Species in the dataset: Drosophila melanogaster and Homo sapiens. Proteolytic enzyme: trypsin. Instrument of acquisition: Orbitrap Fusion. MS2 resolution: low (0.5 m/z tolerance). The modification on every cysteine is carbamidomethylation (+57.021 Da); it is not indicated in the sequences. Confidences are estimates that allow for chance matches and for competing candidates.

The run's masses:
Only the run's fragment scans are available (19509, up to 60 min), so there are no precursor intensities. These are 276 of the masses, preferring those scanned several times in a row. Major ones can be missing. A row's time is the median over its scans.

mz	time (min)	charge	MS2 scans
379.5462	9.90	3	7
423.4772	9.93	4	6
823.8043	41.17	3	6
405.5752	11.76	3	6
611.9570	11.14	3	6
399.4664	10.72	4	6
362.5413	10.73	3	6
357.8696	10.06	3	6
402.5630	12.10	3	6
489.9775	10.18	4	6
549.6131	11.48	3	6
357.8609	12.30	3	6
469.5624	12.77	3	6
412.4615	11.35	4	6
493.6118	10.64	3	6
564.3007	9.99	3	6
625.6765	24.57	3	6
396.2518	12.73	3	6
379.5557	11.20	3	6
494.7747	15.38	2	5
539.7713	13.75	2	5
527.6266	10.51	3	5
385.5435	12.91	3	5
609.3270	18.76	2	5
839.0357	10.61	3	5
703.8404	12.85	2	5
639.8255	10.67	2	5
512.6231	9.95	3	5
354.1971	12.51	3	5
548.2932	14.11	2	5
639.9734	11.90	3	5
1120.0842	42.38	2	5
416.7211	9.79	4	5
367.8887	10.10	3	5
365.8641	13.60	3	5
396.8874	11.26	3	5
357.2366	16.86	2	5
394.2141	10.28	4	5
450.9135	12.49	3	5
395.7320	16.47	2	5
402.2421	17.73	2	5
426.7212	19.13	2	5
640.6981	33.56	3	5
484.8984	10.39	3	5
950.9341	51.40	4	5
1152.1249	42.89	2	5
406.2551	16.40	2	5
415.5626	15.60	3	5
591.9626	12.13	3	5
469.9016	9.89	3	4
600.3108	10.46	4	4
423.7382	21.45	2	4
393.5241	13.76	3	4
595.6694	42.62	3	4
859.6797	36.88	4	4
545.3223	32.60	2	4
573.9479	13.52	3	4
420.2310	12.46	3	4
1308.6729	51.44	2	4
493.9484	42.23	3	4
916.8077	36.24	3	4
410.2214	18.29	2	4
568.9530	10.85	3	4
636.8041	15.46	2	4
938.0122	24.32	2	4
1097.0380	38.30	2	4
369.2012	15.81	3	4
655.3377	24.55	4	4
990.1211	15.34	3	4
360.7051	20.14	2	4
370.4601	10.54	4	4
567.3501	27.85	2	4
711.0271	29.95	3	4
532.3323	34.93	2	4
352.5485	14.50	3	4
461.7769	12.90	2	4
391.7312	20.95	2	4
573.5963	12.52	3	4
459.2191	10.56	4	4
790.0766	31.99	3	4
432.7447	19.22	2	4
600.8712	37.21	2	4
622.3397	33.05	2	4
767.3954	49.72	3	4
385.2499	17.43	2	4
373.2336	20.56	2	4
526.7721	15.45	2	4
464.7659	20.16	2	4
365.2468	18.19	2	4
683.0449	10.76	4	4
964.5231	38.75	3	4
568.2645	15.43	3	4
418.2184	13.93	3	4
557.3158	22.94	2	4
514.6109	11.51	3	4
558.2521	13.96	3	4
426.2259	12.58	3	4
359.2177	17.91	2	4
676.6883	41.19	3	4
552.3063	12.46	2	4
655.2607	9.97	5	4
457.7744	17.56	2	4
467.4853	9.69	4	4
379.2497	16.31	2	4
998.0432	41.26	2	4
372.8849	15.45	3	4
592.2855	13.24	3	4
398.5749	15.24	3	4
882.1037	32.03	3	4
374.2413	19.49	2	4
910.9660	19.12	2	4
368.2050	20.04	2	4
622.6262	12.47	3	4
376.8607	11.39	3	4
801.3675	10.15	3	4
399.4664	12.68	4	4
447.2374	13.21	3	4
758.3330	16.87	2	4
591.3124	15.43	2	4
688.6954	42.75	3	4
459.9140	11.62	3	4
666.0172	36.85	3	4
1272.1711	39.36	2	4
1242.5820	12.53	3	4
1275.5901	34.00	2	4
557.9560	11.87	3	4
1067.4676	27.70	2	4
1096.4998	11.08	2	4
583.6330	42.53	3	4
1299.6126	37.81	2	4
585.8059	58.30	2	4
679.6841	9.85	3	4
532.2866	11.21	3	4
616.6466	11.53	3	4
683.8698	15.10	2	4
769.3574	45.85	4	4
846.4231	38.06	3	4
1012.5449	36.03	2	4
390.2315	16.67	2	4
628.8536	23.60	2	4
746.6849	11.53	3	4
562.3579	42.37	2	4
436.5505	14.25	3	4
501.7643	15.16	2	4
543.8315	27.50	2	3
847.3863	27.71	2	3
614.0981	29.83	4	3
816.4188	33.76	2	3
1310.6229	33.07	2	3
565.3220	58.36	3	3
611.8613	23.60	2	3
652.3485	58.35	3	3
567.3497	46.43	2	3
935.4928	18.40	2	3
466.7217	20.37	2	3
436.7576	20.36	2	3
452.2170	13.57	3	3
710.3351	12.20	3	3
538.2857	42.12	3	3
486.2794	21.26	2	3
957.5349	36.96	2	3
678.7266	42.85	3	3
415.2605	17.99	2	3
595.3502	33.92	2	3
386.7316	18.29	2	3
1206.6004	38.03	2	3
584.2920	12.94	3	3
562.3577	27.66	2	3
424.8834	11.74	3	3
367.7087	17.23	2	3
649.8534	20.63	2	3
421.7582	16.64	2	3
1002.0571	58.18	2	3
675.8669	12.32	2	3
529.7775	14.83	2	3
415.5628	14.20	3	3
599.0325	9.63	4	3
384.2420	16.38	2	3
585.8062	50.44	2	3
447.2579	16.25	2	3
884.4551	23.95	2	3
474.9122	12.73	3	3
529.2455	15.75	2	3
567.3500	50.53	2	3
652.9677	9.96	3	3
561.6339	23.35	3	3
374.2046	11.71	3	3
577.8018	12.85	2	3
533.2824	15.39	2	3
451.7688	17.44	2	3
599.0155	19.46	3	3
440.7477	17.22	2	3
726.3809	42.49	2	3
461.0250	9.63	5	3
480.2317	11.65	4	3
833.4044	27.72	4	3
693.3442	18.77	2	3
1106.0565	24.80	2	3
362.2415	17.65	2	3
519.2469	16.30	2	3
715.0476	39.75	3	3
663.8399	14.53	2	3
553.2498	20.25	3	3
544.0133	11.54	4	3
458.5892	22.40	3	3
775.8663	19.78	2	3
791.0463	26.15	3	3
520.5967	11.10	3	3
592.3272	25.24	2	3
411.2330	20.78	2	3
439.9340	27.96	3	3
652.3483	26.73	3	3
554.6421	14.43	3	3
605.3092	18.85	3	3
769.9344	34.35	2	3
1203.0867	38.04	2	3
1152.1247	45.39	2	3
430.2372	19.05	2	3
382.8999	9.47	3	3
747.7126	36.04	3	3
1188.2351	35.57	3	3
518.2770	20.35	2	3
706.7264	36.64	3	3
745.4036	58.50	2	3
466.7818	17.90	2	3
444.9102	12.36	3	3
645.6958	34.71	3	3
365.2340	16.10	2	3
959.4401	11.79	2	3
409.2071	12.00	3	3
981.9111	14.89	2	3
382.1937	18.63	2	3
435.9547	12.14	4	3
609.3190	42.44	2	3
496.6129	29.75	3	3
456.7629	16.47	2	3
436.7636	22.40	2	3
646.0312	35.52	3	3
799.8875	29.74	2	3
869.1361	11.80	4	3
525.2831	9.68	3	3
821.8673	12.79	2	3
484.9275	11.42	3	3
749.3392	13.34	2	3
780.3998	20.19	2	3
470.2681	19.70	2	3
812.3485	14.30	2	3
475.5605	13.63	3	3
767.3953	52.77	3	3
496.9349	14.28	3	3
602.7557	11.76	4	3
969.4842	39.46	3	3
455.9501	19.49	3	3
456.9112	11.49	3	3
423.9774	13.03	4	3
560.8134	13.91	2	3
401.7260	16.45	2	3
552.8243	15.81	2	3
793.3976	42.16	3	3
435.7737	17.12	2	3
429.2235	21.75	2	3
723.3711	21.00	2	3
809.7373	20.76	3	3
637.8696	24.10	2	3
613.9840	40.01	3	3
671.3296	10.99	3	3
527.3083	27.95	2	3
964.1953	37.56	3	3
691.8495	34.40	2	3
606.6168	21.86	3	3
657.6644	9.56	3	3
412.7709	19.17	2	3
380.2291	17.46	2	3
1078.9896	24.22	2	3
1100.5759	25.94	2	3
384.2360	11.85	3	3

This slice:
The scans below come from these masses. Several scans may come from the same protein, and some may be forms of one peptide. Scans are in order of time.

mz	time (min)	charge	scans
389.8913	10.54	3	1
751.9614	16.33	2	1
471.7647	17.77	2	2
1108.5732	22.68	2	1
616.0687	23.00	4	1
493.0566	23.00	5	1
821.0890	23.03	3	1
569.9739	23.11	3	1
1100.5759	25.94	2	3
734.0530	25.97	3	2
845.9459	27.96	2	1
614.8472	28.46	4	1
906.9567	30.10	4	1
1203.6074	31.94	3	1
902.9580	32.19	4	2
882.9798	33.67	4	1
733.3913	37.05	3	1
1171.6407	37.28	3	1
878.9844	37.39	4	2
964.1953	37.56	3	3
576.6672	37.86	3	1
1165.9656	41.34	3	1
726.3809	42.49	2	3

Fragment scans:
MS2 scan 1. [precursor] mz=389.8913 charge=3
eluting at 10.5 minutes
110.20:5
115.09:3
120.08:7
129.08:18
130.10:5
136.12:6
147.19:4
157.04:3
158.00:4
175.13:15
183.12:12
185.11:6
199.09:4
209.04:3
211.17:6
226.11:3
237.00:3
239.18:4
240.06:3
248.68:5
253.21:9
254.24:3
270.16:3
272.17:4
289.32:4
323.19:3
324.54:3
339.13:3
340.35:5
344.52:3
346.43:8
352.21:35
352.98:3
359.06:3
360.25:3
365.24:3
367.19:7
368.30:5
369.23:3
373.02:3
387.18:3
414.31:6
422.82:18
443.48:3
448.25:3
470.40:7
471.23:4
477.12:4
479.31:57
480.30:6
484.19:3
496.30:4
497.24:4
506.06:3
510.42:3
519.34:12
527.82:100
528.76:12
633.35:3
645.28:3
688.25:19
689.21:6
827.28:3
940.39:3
First choice: IPIRPNSTNR, probability 99%
Identified fragments: y1 = 175.13, a2 = 183.12, b2 = 211.17, y9+++ = 352.21, y7++ = 422.82, y4 = 477.12, y8++ = 479.31, y9++ = 527.82, y6 = 688.25, y6 isotope = 689.21

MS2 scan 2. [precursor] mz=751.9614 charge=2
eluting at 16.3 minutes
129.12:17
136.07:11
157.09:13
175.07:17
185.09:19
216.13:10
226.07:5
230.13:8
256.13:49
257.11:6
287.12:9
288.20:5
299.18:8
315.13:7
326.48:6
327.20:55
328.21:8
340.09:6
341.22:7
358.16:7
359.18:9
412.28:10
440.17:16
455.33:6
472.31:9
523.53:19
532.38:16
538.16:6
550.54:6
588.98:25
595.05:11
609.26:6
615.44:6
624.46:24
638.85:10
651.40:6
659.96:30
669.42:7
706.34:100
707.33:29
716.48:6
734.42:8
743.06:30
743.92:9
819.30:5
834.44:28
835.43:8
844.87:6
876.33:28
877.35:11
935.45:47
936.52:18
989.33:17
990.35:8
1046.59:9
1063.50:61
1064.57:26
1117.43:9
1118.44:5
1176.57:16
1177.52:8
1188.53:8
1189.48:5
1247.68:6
First choice: ALAAIQTKPHLAIR, probability 99%
Identified fragments: a2 = 157.09, y1 = 175.07, b2 = 185.09, b3 = 256.13, a4 = 299.18, b4 = 327.20, y3-H2O = 341.22, y3 = 359.18, a5 = 412.28, b5 = 440.17, y4-NH3 = 455.33, y4 = 472.31, y9++ = 532.38, y10++ = 588.98, y5 = 609.26, y11-H2O++ = 615.44, y11++ = 624.46, y12++ = 659.96, b7 = 669.42, y6 = 706.34, y6 isotope = 707.33, y13++ = 716.48, parent-H2O++ = 743.06, y7 = 834.44, y7 isotope = 835.43, y8 = 935.45, y8 isotope = 936.52, y9-NH3 = 1046.59, y9 = 1063.50, y9 isotope = 1064.57, y10 = 1176.57, y10 isotope = 1177.52, y11 = 1247.68

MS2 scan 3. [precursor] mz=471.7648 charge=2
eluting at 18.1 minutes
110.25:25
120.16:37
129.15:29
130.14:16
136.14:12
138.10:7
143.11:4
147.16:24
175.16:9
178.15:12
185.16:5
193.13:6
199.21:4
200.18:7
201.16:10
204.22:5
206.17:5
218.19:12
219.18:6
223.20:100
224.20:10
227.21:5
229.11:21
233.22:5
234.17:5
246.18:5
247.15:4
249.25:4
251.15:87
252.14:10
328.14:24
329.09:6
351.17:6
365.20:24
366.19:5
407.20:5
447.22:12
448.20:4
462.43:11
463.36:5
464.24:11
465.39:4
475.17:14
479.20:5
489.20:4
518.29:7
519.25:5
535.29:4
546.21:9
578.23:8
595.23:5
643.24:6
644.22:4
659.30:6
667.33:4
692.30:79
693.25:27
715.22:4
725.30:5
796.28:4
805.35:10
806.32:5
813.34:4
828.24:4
First choice: HLPMVFAK, probability 99%
Identified fragments: immonium F = 120.16, y1-H2O = 129.15, y1 = 147.16, y2-H2O = 200.18, y2-NH3 = 201.16, y2 = 218.19, a2 = 223.20, b2-H2O = 233.22, b2 = 251.15, y3 = 365.20, y3 isotope = 366.19, y4-NH3 = 447.22, y4-NH3 isotope = 448.20, y4 = 464.24, y4 isotope = 465.39, b4 = 479.20, b5 = 578.23, y5 = 595.23, y6 = 692.30, y6 isotope = 693.25, b6 = 725.30, b7 = 796.28, y7 = 805.35, y7 isotope = 806.32

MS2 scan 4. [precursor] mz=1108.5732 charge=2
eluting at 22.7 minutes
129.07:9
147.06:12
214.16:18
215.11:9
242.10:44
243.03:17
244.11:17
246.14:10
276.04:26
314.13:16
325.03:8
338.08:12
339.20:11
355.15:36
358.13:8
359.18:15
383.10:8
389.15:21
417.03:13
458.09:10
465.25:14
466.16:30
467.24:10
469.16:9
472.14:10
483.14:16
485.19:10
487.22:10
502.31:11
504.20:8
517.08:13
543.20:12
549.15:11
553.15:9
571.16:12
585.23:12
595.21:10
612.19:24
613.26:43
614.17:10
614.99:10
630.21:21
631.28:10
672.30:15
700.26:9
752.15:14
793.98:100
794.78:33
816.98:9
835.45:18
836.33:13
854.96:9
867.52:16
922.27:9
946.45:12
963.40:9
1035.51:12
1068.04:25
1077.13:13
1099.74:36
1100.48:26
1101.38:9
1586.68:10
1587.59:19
First choice: QLLQM[Oxidation]PPETQAQYGQQLVK, probability 99%
Identified fragments: y1-H2O = 129.07, y1 = 147.06, a2 = 214.16, b2 = 242.10, y2 = 246.14, b3-NH3 = 338.08, b3 = 355.15, y3 = 359.18, b4-H2O = 465.25, b4-NH3 = 466.16, b4-NH3 isotope = 467.24, y4-H2O = 469.16, b4 = 483.14, y4 = 487.22, b5-H2O = 612.19, b5-NH3 = 613.26, b5-NH3 isotope = 614.17, b5 = 630.21, b5 isotope = 631.28, y6 = 672.30, y14++ = 793.98, y7 = 835.45, y15++ = 867.52, y8-NH3 = 946.45, y8 = 963.40, parent-H2O++ = 1099.74, y14 = 1586.68

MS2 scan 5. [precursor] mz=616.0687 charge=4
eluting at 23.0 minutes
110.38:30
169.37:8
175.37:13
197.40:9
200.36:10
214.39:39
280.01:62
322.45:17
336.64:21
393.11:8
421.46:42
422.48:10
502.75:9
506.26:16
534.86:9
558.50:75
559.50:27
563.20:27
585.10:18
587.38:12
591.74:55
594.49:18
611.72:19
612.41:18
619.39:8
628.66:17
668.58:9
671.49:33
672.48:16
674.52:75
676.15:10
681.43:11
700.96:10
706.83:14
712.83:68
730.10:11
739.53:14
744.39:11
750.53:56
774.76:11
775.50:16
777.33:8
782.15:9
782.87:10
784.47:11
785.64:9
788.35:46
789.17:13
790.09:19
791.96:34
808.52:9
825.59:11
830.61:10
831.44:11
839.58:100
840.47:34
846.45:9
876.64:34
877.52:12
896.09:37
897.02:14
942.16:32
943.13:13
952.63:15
First choice: VNIDHMHRPFTEAEILHVFR, probability 99%
Identified fragments: immonium H = 110.38, y1 = 175.37, b2 = 214.39, y4++ = 280.01, y2 = 322.45, y6++ = 393.11, y3 = 421.46, y3 isotope = 422.48, y4 = 558.50, y4 isotope = 559.50, y14+++ = 585.10, parent-H2O++++ = 611.72, y15+++ = 628.66, y5 = 671.49, y5 isotope = 672.48, y11++ or b17+++ = 681.43, y17+++ = 712.83, y12++ = 730.10, b12++ = 739.53, y18+++ = 750.53, y6 = 784.47, y19+++ = 788.35, b7-NH3 or b14-H2O++ = 830.61, b14++ = 839.58, y14++ = 876.64, b15++ = 896.09, y15++ = 942.16, b16++ = 952.63

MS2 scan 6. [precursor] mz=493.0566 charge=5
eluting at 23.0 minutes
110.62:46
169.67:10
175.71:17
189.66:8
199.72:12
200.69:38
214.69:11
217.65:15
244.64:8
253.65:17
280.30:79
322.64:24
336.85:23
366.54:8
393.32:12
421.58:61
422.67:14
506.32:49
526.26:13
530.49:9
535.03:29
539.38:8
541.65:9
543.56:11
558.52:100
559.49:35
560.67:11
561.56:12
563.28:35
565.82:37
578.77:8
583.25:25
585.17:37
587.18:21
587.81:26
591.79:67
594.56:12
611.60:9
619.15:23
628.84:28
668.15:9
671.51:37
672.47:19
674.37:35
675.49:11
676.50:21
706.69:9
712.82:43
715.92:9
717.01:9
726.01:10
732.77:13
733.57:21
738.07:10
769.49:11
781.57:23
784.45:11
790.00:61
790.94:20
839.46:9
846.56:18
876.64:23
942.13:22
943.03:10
Same neutral mass as scan 5, at another charge and at about the same time. Shared peaks include that scan's b14++, y3, y4, y5, y14++, y15++ and y17+++.
First choice: VNIDHMHRPFTEAEILHVFR, probability 99%
Identified fragments: y3 = 421.58, y3 isotope = 422.67, y13+++ = 539.38, y4 = 558.52, y4 isotope = 559.49, b5-H2O = 561.56, y5 = 671.51, y5 isotope = 672.47, y16+++ = 674.37, y17+++ = 712.82, b14++ = 839.46, y14++ = 876.64, y15++ = 942.13

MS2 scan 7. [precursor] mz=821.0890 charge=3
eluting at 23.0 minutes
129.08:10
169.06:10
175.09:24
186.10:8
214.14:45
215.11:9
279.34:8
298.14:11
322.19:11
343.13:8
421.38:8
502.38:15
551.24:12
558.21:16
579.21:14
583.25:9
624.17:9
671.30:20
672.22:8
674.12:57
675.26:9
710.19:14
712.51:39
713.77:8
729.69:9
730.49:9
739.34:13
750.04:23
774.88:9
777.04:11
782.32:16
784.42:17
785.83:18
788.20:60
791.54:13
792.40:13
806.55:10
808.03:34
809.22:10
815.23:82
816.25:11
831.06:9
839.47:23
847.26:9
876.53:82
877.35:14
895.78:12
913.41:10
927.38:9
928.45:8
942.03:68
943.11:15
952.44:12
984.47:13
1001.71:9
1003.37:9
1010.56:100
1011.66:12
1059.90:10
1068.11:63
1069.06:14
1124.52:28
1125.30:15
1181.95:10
Same neutral mass as scan 5, at another charge and at about the same time. Shared peaks include that scan's y2, y4, y5, y6, y14++, y15++, y17+++ and y19+++.
First choice: VNIDHMHRPFTEAEILHVFR, probability 99%
Identified fragments: y1 = 175.09, a2 = 186.10, b2 = 214.14, y2 = 322.19, b8++ = 502.38, a5 or b9++ = 551.24, y4 = 558.21, b5 = 579.21, b10++ = 624.17, y5 = 671.30, y5 isotope = 672.22, y16+++ = 674.12, b6 = 710.19, y17+++ = 712.51, b12++ = 739.34, b13++ = 774.88, y6 = 784.42, y19+++ = 788.20, y13++ = 808.03, parent-H2O+++ = 815.23, b14++ = 839.47, b7 = 847.26, y14++ = 876.53, b15++ = 895.78, y7 = 913.41, y15++ = 942.03, b16++ = 952.44, y8 = 984.47, b8 = 1003.37, y16++ = 1010.56, y17++ = 1068.11, y18++ = 1124.52

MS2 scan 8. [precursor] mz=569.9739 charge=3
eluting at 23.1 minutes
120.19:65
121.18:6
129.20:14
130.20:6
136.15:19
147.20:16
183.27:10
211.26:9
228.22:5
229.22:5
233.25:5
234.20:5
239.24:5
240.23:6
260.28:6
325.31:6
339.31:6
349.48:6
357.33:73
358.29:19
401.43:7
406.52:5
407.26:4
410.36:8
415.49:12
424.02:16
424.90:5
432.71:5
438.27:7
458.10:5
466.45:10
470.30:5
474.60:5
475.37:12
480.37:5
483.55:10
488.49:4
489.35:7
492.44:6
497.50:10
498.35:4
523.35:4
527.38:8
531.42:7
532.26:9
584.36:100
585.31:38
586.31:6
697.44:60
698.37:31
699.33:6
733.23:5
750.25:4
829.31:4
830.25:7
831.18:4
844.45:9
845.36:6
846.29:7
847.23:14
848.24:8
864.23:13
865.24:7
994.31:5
First choice: QKEYSNNFLGGLPLK, probability 99%
Identified fragments: immonium F = 120.19, b2++ or y1-H2O = 129.20, immonium Y = 136.15, y1 = 147.20, a2 = 229.22, y2 = 260.28, y3-H2O = 339.31, y7++ = 349.48, y3 = 357.33, y3 isotope = 358.29, b7-H2O++ or b7-NH3++ = 424.02, b7++ = 432.71, y4 = 470.30, b8-H2O++ = 497.50, y5 = 527.38, b4-NH3 = 532.26, y6 = 584.36, y6 isotope = 585.31, y7 = 697.44, y7 isotope = 698.37, b6 = 750.25, y8 = 844.45, y8 isotope = 845.36, b7 = 864.23, b7 isotope = 865.24

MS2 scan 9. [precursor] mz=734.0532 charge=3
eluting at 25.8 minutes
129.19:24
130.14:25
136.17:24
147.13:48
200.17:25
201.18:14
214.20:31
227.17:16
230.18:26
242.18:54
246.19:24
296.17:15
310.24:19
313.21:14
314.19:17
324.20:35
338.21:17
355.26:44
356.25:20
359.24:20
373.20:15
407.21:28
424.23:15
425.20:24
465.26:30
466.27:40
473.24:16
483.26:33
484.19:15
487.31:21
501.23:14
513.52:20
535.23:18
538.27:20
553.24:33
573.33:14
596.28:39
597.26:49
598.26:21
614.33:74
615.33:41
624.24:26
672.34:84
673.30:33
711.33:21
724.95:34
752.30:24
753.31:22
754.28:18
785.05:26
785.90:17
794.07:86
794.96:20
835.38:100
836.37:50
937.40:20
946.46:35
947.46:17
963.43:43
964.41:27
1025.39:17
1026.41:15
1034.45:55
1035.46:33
Compared with scan 4, this peptide measures about 15.99 Da lighter. Shared peaks include that scan's y1, y2, y3, y4, y6, y7, y8 and y14++. Moved by the same mass: that scan's b5 to 614.33.
First choice: QLLQMPPETQAQYGQQLVK, probability 99%
Identified fragments: y1-NH3 = 130.14, immonium Y = 136.17, y1 = 147.13, a2 = 214.20, b2 = 242.18, y2 = 246.19, b3-NH3 = 338.21, b3 = 355.26, y3 = 359.24, b4-H2O = 465.26, b4 = 483.26, y4 = 487.31, b5-H2O = 596.28, y5-H2O or b5-NH3 = 597.26, b5 = 614.33, y6 = 672.34, y6 isotope = 673.30, b6 = 711.33, y14++ = 794.07, y7 = 835.38, y7 isotope = 836.37, b8 = 937.40, y8 = 963.43, y8 isotope = 964.41, y9 = 1034.45, y9 isotope = 1035.46

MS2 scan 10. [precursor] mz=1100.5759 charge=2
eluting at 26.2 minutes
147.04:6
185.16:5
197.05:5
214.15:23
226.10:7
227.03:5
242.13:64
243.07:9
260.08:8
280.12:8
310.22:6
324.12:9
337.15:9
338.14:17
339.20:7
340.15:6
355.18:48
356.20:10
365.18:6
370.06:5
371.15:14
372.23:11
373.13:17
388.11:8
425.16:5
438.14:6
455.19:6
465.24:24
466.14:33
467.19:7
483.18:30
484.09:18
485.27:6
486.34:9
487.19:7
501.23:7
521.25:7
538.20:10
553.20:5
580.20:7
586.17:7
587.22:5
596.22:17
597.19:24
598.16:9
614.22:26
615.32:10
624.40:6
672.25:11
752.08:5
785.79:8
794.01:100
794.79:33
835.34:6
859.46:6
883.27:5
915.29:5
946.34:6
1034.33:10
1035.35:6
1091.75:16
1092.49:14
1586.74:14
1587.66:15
Same neutral mass as scan 9, in a different charge state and at about the same time. Shared peaks include that scan's b4, b5, y1, y4, y6, y7, y9 and y14++.
First choice: QLLQMPPETQAQYGQQLVK, probability 98%
Identified fragments: y1 = 147.04, a2 = 214.15, b2 = 242.13, b3-H2O = 337.15, b3-NH3 = 338.14, b3 = 355.18, b3 isotope = 356.20, a4 = 455.19, b4-H2O = 465.24, b4-NH3 = 466.14, b4-NH3 isotope = 467.19, b4 = 483.18, y4 = 487.19, a5 = 586.17, b5-H2O = 596.22, b5-NH3 = 597.19, b5-NH3 isotope = 598.16, b5 = 614.22, y5 = 615.32, y6 = 672.25, y14++ = 794.01, y7 = 835.34, y15++ = 859.46, y8-NH3 = 946.34, y9 = 1034.33, y9 isotope = 1035.35, parent-H2O++ = 1091.75, parent-NH3++ = 1092.49, y14 = 1586.74, y14 isotope = 1587.66

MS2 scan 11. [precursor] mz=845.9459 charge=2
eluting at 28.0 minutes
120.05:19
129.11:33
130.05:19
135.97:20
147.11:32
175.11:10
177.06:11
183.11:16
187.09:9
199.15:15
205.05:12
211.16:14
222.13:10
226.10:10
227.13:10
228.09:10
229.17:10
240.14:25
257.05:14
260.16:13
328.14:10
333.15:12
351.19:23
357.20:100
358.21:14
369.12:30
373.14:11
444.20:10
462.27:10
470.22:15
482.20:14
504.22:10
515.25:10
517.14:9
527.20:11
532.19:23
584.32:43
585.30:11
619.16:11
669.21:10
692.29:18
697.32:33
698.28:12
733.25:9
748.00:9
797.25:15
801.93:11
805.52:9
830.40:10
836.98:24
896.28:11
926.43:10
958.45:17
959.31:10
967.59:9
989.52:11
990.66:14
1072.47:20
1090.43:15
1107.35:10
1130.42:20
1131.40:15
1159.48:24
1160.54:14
Compared with scan 8, this peptide measures about 17.02 Da lighter. Recurring here: that scan's y1, y2, y3, y4, y5, y6 and y7. Shifted by that mass: that scan's b6 to 733.25.
First choice: [Gln->pyro-Glu]-QKEYSNNFLGGLPLK, probability 99%
Identified fragments: immonium F = 120.05, y1-H2O = 129.11, immonium Y = 135.97, y1 = 147.11, b2-H2O = 222.13, b2 = 240.14, y2 = 260.16, b3-H2O = 351.19, y3 = 357.20, y3 isotope = 358.21, b3 = 369.12, y4 = 470.22, a4 = 504.22, b4-NH3 = 515.25, y5 = 527.20, b4 = 532.19, y6 = 584.32, y6 isotope = 585.30, b5 = 619.16, y7 = 697.32, y7 isotope = 698.28, b6 = 733.25, parent-H2O++ = 836.98, y9 = 958.45, y9 isotope = 959.31, y10 = 1072.47, b9-NH3 = 1090.43, b9 = 1107.35, y11 = 1159.48, y11 isotope = 1160.54

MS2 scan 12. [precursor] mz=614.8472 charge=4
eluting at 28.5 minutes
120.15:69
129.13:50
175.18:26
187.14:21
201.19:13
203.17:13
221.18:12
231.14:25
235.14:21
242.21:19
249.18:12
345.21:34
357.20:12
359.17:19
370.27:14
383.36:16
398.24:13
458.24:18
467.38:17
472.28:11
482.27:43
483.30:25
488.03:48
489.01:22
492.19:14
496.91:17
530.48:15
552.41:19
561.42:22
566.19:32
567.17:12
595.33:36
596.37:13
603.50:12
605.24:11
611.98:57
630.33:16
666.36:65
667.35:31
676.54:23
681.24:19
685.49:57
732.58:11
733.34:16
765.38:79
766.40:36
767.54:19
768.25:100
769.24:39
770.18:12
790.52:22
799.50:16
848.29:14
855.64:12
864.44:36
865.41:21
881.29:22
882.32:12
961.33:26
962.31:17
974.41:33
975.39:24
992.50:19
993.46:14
First choice: IKQLFTQDLFTEQVVALHAVR, probability 99%
Identified fragments: immonium F = 120.15, y1 = 175.18, b2 or b4++ = 242.21, y3 = 345.21, b3 = 370.27, y7++ = 383.36, y4 = 482.27, b8++ = 488.03, y9++ = 496.91, y10++ = 561.42, y5 = 595.33, y5 isotope = 596.37, y11++ = 611.98, b5 = 630.33, y6 = 666.36, y6 isotope = 667.35, y12++ = 685.49, y7 = 765.38, y7 isotope = 766.40, y14++ = 799.50, y8 = 864.44, y8 isotope = 865.41, b8 = 974.41, b8 isotope = 975.39, y9 = 992.50, y9 isotope = 993.46

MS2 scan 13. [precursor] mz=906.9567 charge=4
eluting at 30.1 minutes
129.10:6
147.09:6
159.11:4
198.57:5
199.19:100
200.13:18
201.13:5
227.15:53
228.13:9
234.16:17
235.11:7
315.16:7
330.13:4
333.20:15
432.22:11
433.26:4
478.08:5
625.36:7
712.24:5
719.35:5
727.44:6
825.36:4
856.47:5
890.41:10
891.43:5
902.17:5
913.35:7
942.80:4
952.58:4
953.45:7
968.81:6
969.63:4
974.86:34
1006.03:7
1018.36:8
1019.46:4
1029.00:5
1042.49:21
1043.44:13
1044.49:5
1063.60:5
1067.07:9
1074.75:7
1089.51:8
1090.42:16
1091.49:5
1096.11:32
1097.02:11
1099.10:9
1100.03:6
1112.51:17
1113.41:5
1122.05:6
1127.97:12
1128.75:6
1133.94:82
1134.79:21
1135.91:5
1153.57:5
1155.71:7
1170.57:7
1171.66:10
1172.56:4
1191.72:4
First choice: LIISNYPHLSM[Oxidation]VDDWLEEHNLAQGNSTVVVSK, probability 99%
Identified fragments: y1-H2O = 129.10, y1 = 147.09, immonium W = 159.11, a2 = 199.19, b2 = 227.15, y2 = 234.16, y3-H2O = 315.16, y3 = 333.20, y4 = 432.22, y4 isotope = 433.26, y7 = 719.35, y14++ = 727.44, y16++ = 856.47, y9 = 890.41, y9 isotope = 891.43, y26+++ = 974.86, y18++ = 1006.03, y19++ = 1063.60, y28+++ = 1067.07, y11 = 1089.51, y29+++ = 1096.11, y20-NH3++ or y20-H2O++ = 1112.51, y30+++ = 1133.94, y21++ = 1170.57

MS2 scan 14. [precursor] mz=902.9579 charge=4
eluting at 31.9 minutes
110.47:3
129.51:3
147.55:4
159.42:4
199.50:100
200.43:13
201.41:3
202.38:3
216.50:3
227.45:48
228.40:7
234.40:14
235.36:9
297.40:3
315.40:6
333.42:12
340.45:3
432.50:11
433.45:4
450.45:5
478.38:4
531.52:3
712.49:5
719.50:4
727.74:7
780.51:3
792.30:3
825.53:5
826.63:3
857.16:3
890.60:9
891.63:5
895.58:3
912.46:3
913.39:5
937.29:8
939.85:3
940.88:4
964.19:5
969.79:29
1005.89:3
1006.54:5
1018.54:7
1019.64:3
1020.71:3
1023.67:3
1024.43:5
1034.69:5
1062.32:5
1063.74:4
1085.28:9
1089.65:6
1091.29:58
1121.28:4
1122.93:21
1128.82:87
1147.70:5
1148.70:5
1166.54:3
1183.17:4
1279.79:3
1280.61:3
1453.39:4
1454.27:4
Relative to scan 13, the neutral mass is about 16.00 Da lighter. The peaks in common include that scan's y2, y3, y4, y7, y9, y11, y14++ and y19++.
First choice: LIISNYPHLSMVDDWLEEHNLAQGNSTVVVSK, probability 99%
Identified fragments: immonium W = 159.42, a2 = 199.50, b2 = 227.45, y2 = 234.40, y3-H2O = 315.40, y3 = 333.42, b3 = 340.45, y4 = 432.50, y4 isotope = 433.45, y5 = 531.52, y7 = 719.50, y14++ = 727.74, y9 = 890.60, y9 isotope = 891.63, y17++ = 913.39, b9-NH3 = 1034.69, y19++ = 1063.74, y11 = 1089.65, y20++ = 1121.28, y23++ = 1279.79, y26++ = 1453.39

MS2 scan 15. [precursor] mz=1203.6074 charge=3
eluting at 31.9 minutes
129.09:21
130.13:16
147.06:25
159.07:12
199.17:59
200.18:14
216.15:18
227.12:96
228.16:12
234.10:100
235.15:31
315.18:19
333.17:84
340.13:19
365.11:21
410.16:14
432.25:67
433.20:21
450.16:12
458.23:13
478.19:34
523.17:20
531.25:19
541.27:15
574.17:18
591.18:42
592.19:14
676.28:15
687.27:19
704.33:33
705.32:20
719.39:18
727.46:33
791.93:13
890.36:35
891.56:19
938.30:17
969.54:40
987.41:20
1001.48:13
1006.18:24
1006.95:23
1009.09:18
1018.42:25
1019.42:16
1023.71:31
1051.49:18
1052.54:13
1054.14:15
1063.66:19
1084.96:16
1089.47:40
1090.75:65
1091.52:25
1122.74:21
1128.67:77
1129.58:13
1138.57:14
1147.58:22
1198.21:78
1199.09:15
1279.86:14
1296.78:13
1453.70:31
The same neutral mass as scan 14, at another charge and at about the same time. Recurring here: scan 14's y4, y5, y7, y9, y11, y14++, y19++ and y23++.
First choice: LIISNYPHLSMVDDWLEEHNLAQGNSTVVVSK, probability 99%
Identified fragments: y1-H2O = 129.09, y1 = 147.06, immonium W = 159.07, a2 = 199.17, y2-H2O = 216.15, b2 = 227.12, y2 = 234.10, y3-H2O = 315.18, y3 = 333.17, b3 = 340.13, y4 = 432.25, y4 isotope = 433.20, b5-H2O = 523.17, y5 = 531.25, b5 = 541.27, b6-NH3 = 687.27, b6 = 704.33, b6 isotope = 705.32, y7 = 719.39, y14++ = 727.46, y15++ = 791.93, y9 = 890.36, y10-NH3 = 1001.48, y18++ = 1006.18, y10 = 1018.42, y10 isotope = 1019.42, y27+++ = 1023.71, b9 = 1051.49, b9 isotope = 1052.54, y19++ = 1063.66, y11 = 1089.47, y29+++ = 1090.75, b10 = 1138.57, y23++ = 1279.86, y14 = 1453.70

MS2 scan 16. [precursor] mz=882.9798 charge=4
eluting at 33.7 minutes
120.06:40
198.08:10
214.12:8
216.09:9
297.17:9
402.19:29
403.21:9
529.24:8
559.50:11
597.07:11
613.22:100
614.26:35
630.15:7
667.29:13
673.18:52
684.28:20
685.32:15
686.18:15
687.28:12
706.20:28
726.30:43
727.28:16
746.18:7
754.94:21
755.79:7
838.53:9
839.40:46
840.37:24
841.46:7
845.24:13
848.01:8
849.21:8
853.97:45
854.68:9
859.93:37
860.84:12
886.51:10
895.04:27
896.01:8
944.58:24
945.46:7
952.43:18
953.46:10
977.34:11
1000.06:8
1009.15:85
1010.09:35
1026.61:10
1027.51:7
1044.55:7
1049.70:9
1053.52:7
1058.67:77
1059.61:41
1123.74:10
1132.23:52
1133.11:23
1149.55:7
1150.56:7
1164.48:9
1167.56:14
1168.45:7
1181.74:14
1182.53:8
First choice: QICSSVRPVHPVM[Oxidation]PALVEVFVNTLIIPNPTGK, probability 90%
Identified fragments: immonium F = 120.06, a2 = 214.12, y4 = 402.19, y4 isotope = 403.21, b16+++ = 597.07, y6 = 613.22, y6 isotope = 614.26, b17+++ = 630.15, b18+++ = 673.18, b19+++ = 706.20, y7 = 726.30, y7 isotope = 727.28, b15++ = 838.53, y8 = 839.40, y8 isotope = 840.37, b23+++ = 859.93, b16++ = 895.04, b17++ = 944.58, y9 = 952.43, y9 isotope = 953.46, b18-H2O++ = 1000.06, b18++ = 1009.15, b19-H2O++ = 1049.70, y10 = 1053.52, b19++ = 1058.67, b20++ = 1132.23, y11-H2O = 1149.55, y11-NH3 = 1150.56, b10 = 1164.48, y11 = 1167.56, y11 isotope = 1168.45, b21++ = 1181.74

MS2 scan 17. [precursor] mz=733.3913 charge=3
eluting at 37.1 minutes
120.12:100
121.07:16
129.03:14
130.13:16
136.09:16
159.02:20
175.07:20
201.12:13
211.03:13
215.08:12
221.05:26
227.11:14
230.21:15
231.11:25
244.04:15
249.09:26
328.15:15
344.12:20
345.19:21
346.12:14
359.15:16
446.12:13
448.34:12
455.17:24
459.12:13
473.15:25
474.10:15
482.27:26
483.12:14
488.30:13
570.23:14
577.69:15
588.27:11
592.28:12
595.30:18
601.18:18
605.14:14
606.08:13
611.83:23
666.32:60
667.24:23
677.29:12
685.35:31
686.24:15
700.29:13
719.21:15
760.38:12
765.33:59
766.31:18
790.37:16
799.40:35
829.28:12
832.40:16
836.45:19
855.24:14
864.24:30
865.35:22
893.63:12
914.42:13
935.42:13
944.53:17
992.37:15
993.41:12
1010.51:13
Relative to scan 12, the neutral mass is about 258.21 Da lighter. The peaks in common include scan 12's y3, y4, y5, y6, y7, y11++, y12++ and y14++.
First choice: [Gln->pyro-Glu]-QLFTQDLFTEQVVALHAVR, probability 99%
Identified fragments: immonium F = 120.12, y1 = 175.07, y3-NH3 = 328.15, a3 = 344.12, y3 = 345.19, b4-H2O = 455.17, b4 = 473.15, y4 = 482.27, y5 = 595.30, b5 = 601.18, y11++ = 611.83, y6 = 666.32, y6 isotope = 667.24, y12++ = 685.35, y7 = 765.33, y7 isotope = 766.31, y14++ = 799.40, b7 = 829.28, y16++ = 914.42

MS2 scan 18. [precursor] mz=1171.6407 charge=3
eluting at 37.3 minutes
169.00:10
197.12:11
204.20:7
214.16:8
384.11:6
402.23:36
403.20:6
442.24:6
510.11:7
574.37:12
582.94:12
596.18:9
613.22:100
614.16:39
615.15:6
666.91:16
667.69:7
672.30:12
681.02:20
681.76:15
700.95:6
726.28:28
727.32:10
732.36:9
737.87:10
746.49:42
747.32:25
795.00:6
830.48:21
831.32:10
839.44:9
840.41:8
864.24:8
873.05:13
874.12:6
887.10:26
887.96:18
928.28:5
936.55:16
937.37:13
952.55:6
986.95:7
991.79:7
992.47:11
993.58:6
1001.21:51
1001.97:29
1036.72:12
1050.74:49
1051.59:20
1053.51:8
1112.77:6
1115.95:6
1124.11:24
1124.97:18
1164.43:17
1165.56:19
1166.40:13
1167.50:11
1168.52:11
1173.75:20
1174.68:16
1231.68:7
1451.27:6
Relative to scan 16, this peptide measures about 15.99 Da lighter. The peaks in common include that scan's b10, y4, y6, y7, y8, y9 and y10. Moved by the same mass, divided by the ion's charge: that scan's b15++ to 830.48, b16++ to 887.10, b17++ to 936.55, b18++ to 1001.21, b19++ to 1050.74.
First choice: QICSSVRPVHPVMPALVEVFVNTLIIPNPTGK, probability 99%
Identified fragments: y2 = 204.20, a2 = 214.16, y4 = 402.23, y4 isotope = 403.20, b10++ = 582.94, y6-NH3 = 596.18, y6 = 613.22, y6 isotope = 614.16, b12++ = 681.02, b19+++ = 700.95, y7 = 726.28, y7 isotope = 727.32, b13++ = 746.49, b14++ = 795.00, b15++ = 830.48, y8 = 839.44, b16++ = 887.10, b8 = 928.28, b17++ = 936.55, y9 = 952.55, b18-NH3++ or b18-H2O++ = 992.47, b18++ = 1001.21, b19++ = 1050.74, y10 = 1053.51, b20++ = 1124.11, b10 = 1164.43, b21++ = 1173.75, b26++ = 1451.27

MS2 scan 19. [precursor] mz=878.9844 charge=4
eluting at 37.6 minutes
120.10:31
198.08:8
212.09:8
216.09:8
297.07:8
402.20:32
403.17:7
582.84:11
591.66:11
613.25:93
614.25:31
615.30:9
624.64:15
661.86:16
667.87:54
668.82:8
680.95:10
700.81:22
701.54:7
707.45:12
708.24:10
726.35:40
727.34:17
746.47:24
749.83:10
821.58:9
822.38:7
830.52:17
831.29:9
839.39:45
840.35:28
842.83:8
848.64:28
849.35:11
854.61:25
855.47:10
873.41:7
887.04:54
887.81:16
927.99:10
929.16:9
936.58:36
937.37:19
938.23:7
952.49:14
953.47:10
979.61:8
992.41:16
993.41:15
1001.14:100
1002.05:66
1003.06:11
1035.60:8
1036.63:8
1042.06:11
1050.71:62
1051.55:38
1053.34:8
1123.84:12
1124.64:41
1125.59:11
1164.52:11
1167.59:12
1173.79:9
The same neutral mass as scan 18, at another charge and at about the same time. The peaks in common include scan 18's b19++, b19+++, b21++, y4, y6, y7, y8 and y9.
First choice: QICSSVRPVHPVMPALVEVFVNTLIIPNPTGK, probability 99%
Identified fragments: immonium F = 120.10, y4 = 402.20, y4 isotope = 403.17, b10++ = 582.84, b16+++ = 591.66, y6 = 613.25, y6 isotope = 614.25, b18+++ = 667.87, b12++ = 680.95, b19+++ = 700.81, y13++ = 707.45, y7 = 726.35, y7 isotope = 727.34, b13++ = 746.47, b20+++ = 749.83, b15++ = 830.52, y8 = 839.39, y8 isotope = 840.35, b23+++ = 854.61, b16++ = 887.04, b17++ = 936.58, y9 = 952.49, y9 isotope = 953.47, b18-NH3++ or b18-H2O++ = 992.41, b18++ = 1001.14, y10-H2O = 1035.60, b19++ = 1050.71, b10 = 1164.52, y11 = 1167.59, b21++ = 1173.79

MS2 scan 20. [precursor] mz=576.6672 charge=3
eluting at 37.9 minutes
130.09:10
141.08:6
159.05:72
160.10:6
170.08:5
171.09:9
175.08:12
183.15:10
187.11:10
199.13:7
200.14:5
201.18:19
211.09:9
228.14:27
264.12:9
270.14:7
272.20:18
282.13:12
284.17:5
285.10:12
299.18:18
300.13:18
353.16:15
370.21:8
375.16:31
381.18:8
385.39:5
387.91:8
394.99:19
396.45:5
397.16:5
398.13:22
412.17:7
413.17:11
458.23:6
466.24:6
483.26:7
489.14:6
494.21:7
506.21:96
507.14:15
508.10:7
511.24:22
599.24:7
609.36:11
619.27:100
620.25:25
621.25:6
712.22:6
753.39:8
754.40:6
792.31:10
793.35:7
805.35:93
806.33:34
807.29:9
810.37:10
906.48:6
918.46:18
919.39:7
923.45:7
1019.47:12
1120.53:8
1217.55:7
First choice: LNAVLPTTLWIMSLR, probability 99%
Identified fragments: immonium W = 159.05, y1 = 175.08, b2-NH3 = 211.09, b2 = 228.14, y2-H2O = 270.14, b3-NH3 = 282.13, b3 = 299.18, a4 = 370.21, y3 = 375.16, b4-NH3 = 381.18, b4 = 398.13, a5 = 483.26, y4-NH3 = 489.14, b5-NH3 = 494.21, y4 = 506.21, y4 isotope = 507.14, b5 = 511.24, y10++ = 609.36, y5 = 619.27, y5 isotope = 620.25, y6 = 805.35, y6 isotope = 806.33, b8 = 810.37, b9-NH3 = 906.48, y7 = 918.46, y7 isotope = 919.39, b9 = 923.45, y8 = 1019.47, y9 = 1120.53, y10 = 1217.55

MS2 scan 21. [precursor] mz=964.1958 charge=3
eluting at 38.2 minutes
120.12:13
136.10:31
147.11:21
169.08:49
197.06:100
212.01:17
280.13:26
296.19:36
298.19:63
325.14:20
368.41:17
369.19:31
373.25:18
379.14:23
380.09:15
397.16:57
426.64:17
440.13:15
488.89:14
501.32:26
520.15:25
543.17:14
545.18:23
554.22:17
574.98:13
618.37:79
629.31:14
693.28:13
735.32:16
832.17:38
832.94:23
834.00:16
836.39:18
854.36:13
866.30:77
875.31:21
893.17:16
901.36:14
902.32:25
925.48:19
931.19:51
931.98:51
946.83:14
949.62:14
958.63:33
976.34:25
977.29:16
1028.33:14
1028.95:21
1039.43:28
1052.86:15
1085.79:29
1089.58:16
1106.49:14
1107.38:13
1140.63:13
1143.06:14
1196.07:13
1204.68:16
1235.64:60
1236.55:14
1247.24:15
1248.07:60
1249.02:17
First choice: VPVTPNLNGTILCYLPVHCIQQLLK, probability 99%
Identified fragments: immonium Y = 136.10, y1 = 147.11, a2 = 169.08, b2 = 197.06, b3 = 296.19, a4 = 369.19, y3 = 373.25, b4-H2O = 379.14, b4 = 397.16, y4 = 501.32, y10++ = 618.37, y5 = 629.31, y21+++ = 832.17, y13++ = 836.39, y14++ = 893.17, y7 = 902.32, y24+++ = 931.19, y15++ = 949.62, y17++ = 1028.95, y8 = 1039.43, y18++ = 1085.79, b11-NH3 = 1089.58, b11 = 1106.49, b21++ = 1196.07, y10 = 1235.64, y10 isotope = 1236.55, y21++ = 1248.07

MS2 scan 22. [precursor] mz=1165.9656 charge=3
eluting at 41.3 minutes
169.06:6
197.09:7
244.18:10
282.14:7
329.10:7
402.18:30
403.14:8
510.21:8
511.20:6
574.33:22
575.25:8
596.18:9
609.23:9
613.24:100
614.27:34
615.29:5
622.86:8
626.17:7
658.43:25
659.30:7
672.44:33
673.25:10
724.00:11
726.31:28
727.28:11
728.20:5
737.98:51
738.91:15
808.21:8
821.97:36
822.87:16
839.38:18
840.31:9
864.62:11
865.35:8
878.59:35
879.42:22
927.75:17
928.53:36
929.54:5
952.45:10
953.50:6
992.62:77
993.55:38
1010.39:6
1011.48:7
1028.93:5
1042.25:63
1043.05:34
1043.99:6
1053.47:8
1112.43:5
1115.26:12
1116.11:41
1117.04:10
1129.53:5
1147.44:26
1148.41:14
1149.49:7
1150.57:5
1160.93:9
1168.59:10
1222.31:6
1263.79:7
Relative to scan 18, this peptide measures about 17.03 Da lighter. Recurring here: that scan's y4, y6, y7, y8, y9 and y10. Moved by the same mass, divided by the ion's charge: that scan's b10 to 1147.44, b10++ to 574.33, b12++ to 672.44, b13++ to 737.98, b15++ to 821.97.
First choice: [Gln->pyro-Glu]-QICSSVRPVHPVMPALVEVFVNTLIIPNPTGK, probability 99%
Identified fragments: a2 = 197.09, y4 = 402.18, y4 isotope = 403.14, b10++ = 574.33, y6-NH3 = 596.18, y6 = 613.24, y6 isotope = 614.27, b11++ = 622.86, b12++ = 672.44, y7 = 726.31, y7 isotope = 727.28, b13++ = 737.98, b15++ = 821.97, y8 = 839.38, y8 isotope = 840.31, b16++ = 878.59, y17++ or b17++ = 927.75, y9 = 952.45, y9 isotope = 953.50, b18++ = 992.62, b9 = 1010.39, y19++ = 1011.48, b19++ = 1042.25, y10 = 1053.47, b20++ = 1115.26, b10-H2O = 1129.53, b10 = 1147.44, b10 isotope = 1148.41, b22++ = 1222.31

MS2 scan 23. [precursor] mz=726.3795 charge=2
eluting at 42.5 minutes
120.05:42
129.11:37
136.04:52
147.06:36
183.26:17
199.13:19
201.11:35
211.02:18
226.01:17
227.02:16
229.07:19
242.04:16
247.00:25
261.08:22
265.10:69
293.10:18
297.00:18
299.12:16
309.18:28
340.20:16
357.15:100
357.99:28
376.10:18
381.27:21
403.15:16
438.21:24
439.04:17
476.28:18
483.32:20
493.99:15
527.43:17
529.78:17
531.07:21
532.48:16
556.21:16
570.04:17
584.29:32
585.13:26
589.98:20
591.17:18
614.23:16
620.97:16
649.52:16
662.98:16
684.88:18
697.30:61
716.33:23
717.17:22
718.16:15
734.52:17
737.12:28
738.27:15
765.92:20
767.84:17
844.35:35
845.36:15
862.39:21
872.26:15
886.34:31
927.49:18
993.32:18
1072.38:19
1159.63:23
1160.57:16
Against scan 8, this peptide measures about 256.16 Da lighter. Recurring here: that scan's y1, y3, y6, y7 and y8. Shifted by that mass: scan 8's b6 to 493.99 (b4 here).
First choice: EYSNNFLGGLPLK, probability 99%
Identified fragments: immonium F = 120.05, y1-H2O = 129.11, immonium Y = 136.04, y1 = 147.06, y2-H2O = 242.04, a2 = 265.10, b2 = 293.10, y3 = 357.15, y3 isotope = 357.99, b4 = 493.99, y6 = 584.29, y7 = 697.30, b6-H2O = 737.12, b6-H2O isotope = 738.27, y8 = 844.35, y8 isotope = 845.36, y11 = 1159.63, y11 isotope = 1160.57

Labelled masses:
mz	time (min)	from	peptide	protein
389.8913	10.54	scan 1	IPIRPNSTNR	IntS2
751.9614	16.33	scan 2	ALAAIQTKPHLAIR	IntS2
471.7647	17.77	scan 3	HLPMVFAK	IntS2
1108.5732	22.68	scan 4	QLLQM[Oxidation]PPETQAQYGQQLVK	IntS2
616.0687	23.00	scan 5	VNIDHMHRPFTEAEILHVFR	IntS2
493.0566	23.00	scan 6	VNIDHMHRPFTEAEILHVFR	IntS2
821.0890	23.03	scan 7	VNIDHMHRPFTEAEILHVFR	IntS2
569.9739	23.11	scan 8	QKEYSNNFLGGLPLK	IntS2
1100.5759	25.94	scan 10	QLLQMPPETQAQYGQQLVK	IntS2
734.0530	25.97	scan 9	QLLQMPPETQAQYGQQLVK	IntS2
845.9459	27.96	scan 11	[Gln->pyro-Glu]-QKEYSNNFLGGLPLK	IntS2
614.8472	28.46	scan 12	IKQLFTQDLFTEQVVALHAVR	IntS2
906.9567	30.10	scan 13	LIISNYPHLSM[Oxidation]VDDWLEEHNLAQGNSTVVVSK	IntS2
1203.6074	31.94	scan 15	LIISNYPHLSMVDDWLEEHNLAQGNSTVVVSK	IntS2
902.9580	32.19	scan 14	LIISNYPHLSMVDDWLEEHNLAQGNSTVVVSK	IntS2
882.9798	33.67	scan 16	QICSSVRPVHPVM[Oxidation]PALVEVFVNTLIIPNPTGK	IntS2
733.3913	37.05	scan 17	[Gln->pyro-Glu]-QLFTQDLFTEQVVALHAVR	IntS2
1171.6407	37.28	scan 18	QICSSVRPVHPVMPALVEVFVNTLIIPNPTGK	IntS2
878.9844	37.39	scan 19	QICSSVRPVHPVMPALVEVFVNTLIIPNPTGK	IntS2
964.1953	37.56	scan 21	VPVTPNLNGTILCYLPVHCIQQLLK	IntS2
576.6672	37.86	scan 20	LNAVLPTTLWIMSLR	IntS2
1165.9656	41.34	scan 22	[Gln->pyro-Glu]-QICSSVRPVHPVMPALVEVFVNTLIIPNPTGK	IntS2
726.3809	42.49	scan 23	EYSNNFLGGLPLK	IntS2

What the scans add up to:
- Scans 1, 2, 3, 4, 5, 6, 7, 8, 9, 10, 11, 12, 13, 14, 15, 16, 17, 18, 19, 20, 21, 22 and 23: 13 peptides of Integrator complex subunit 2 (IntS2, Q9VX31, Drosophila melanogaster). These scans cover residues 456-511, 529-580, 638-652, 675-706, 717-730, 734-760 and 777-791 of its 1105 residues.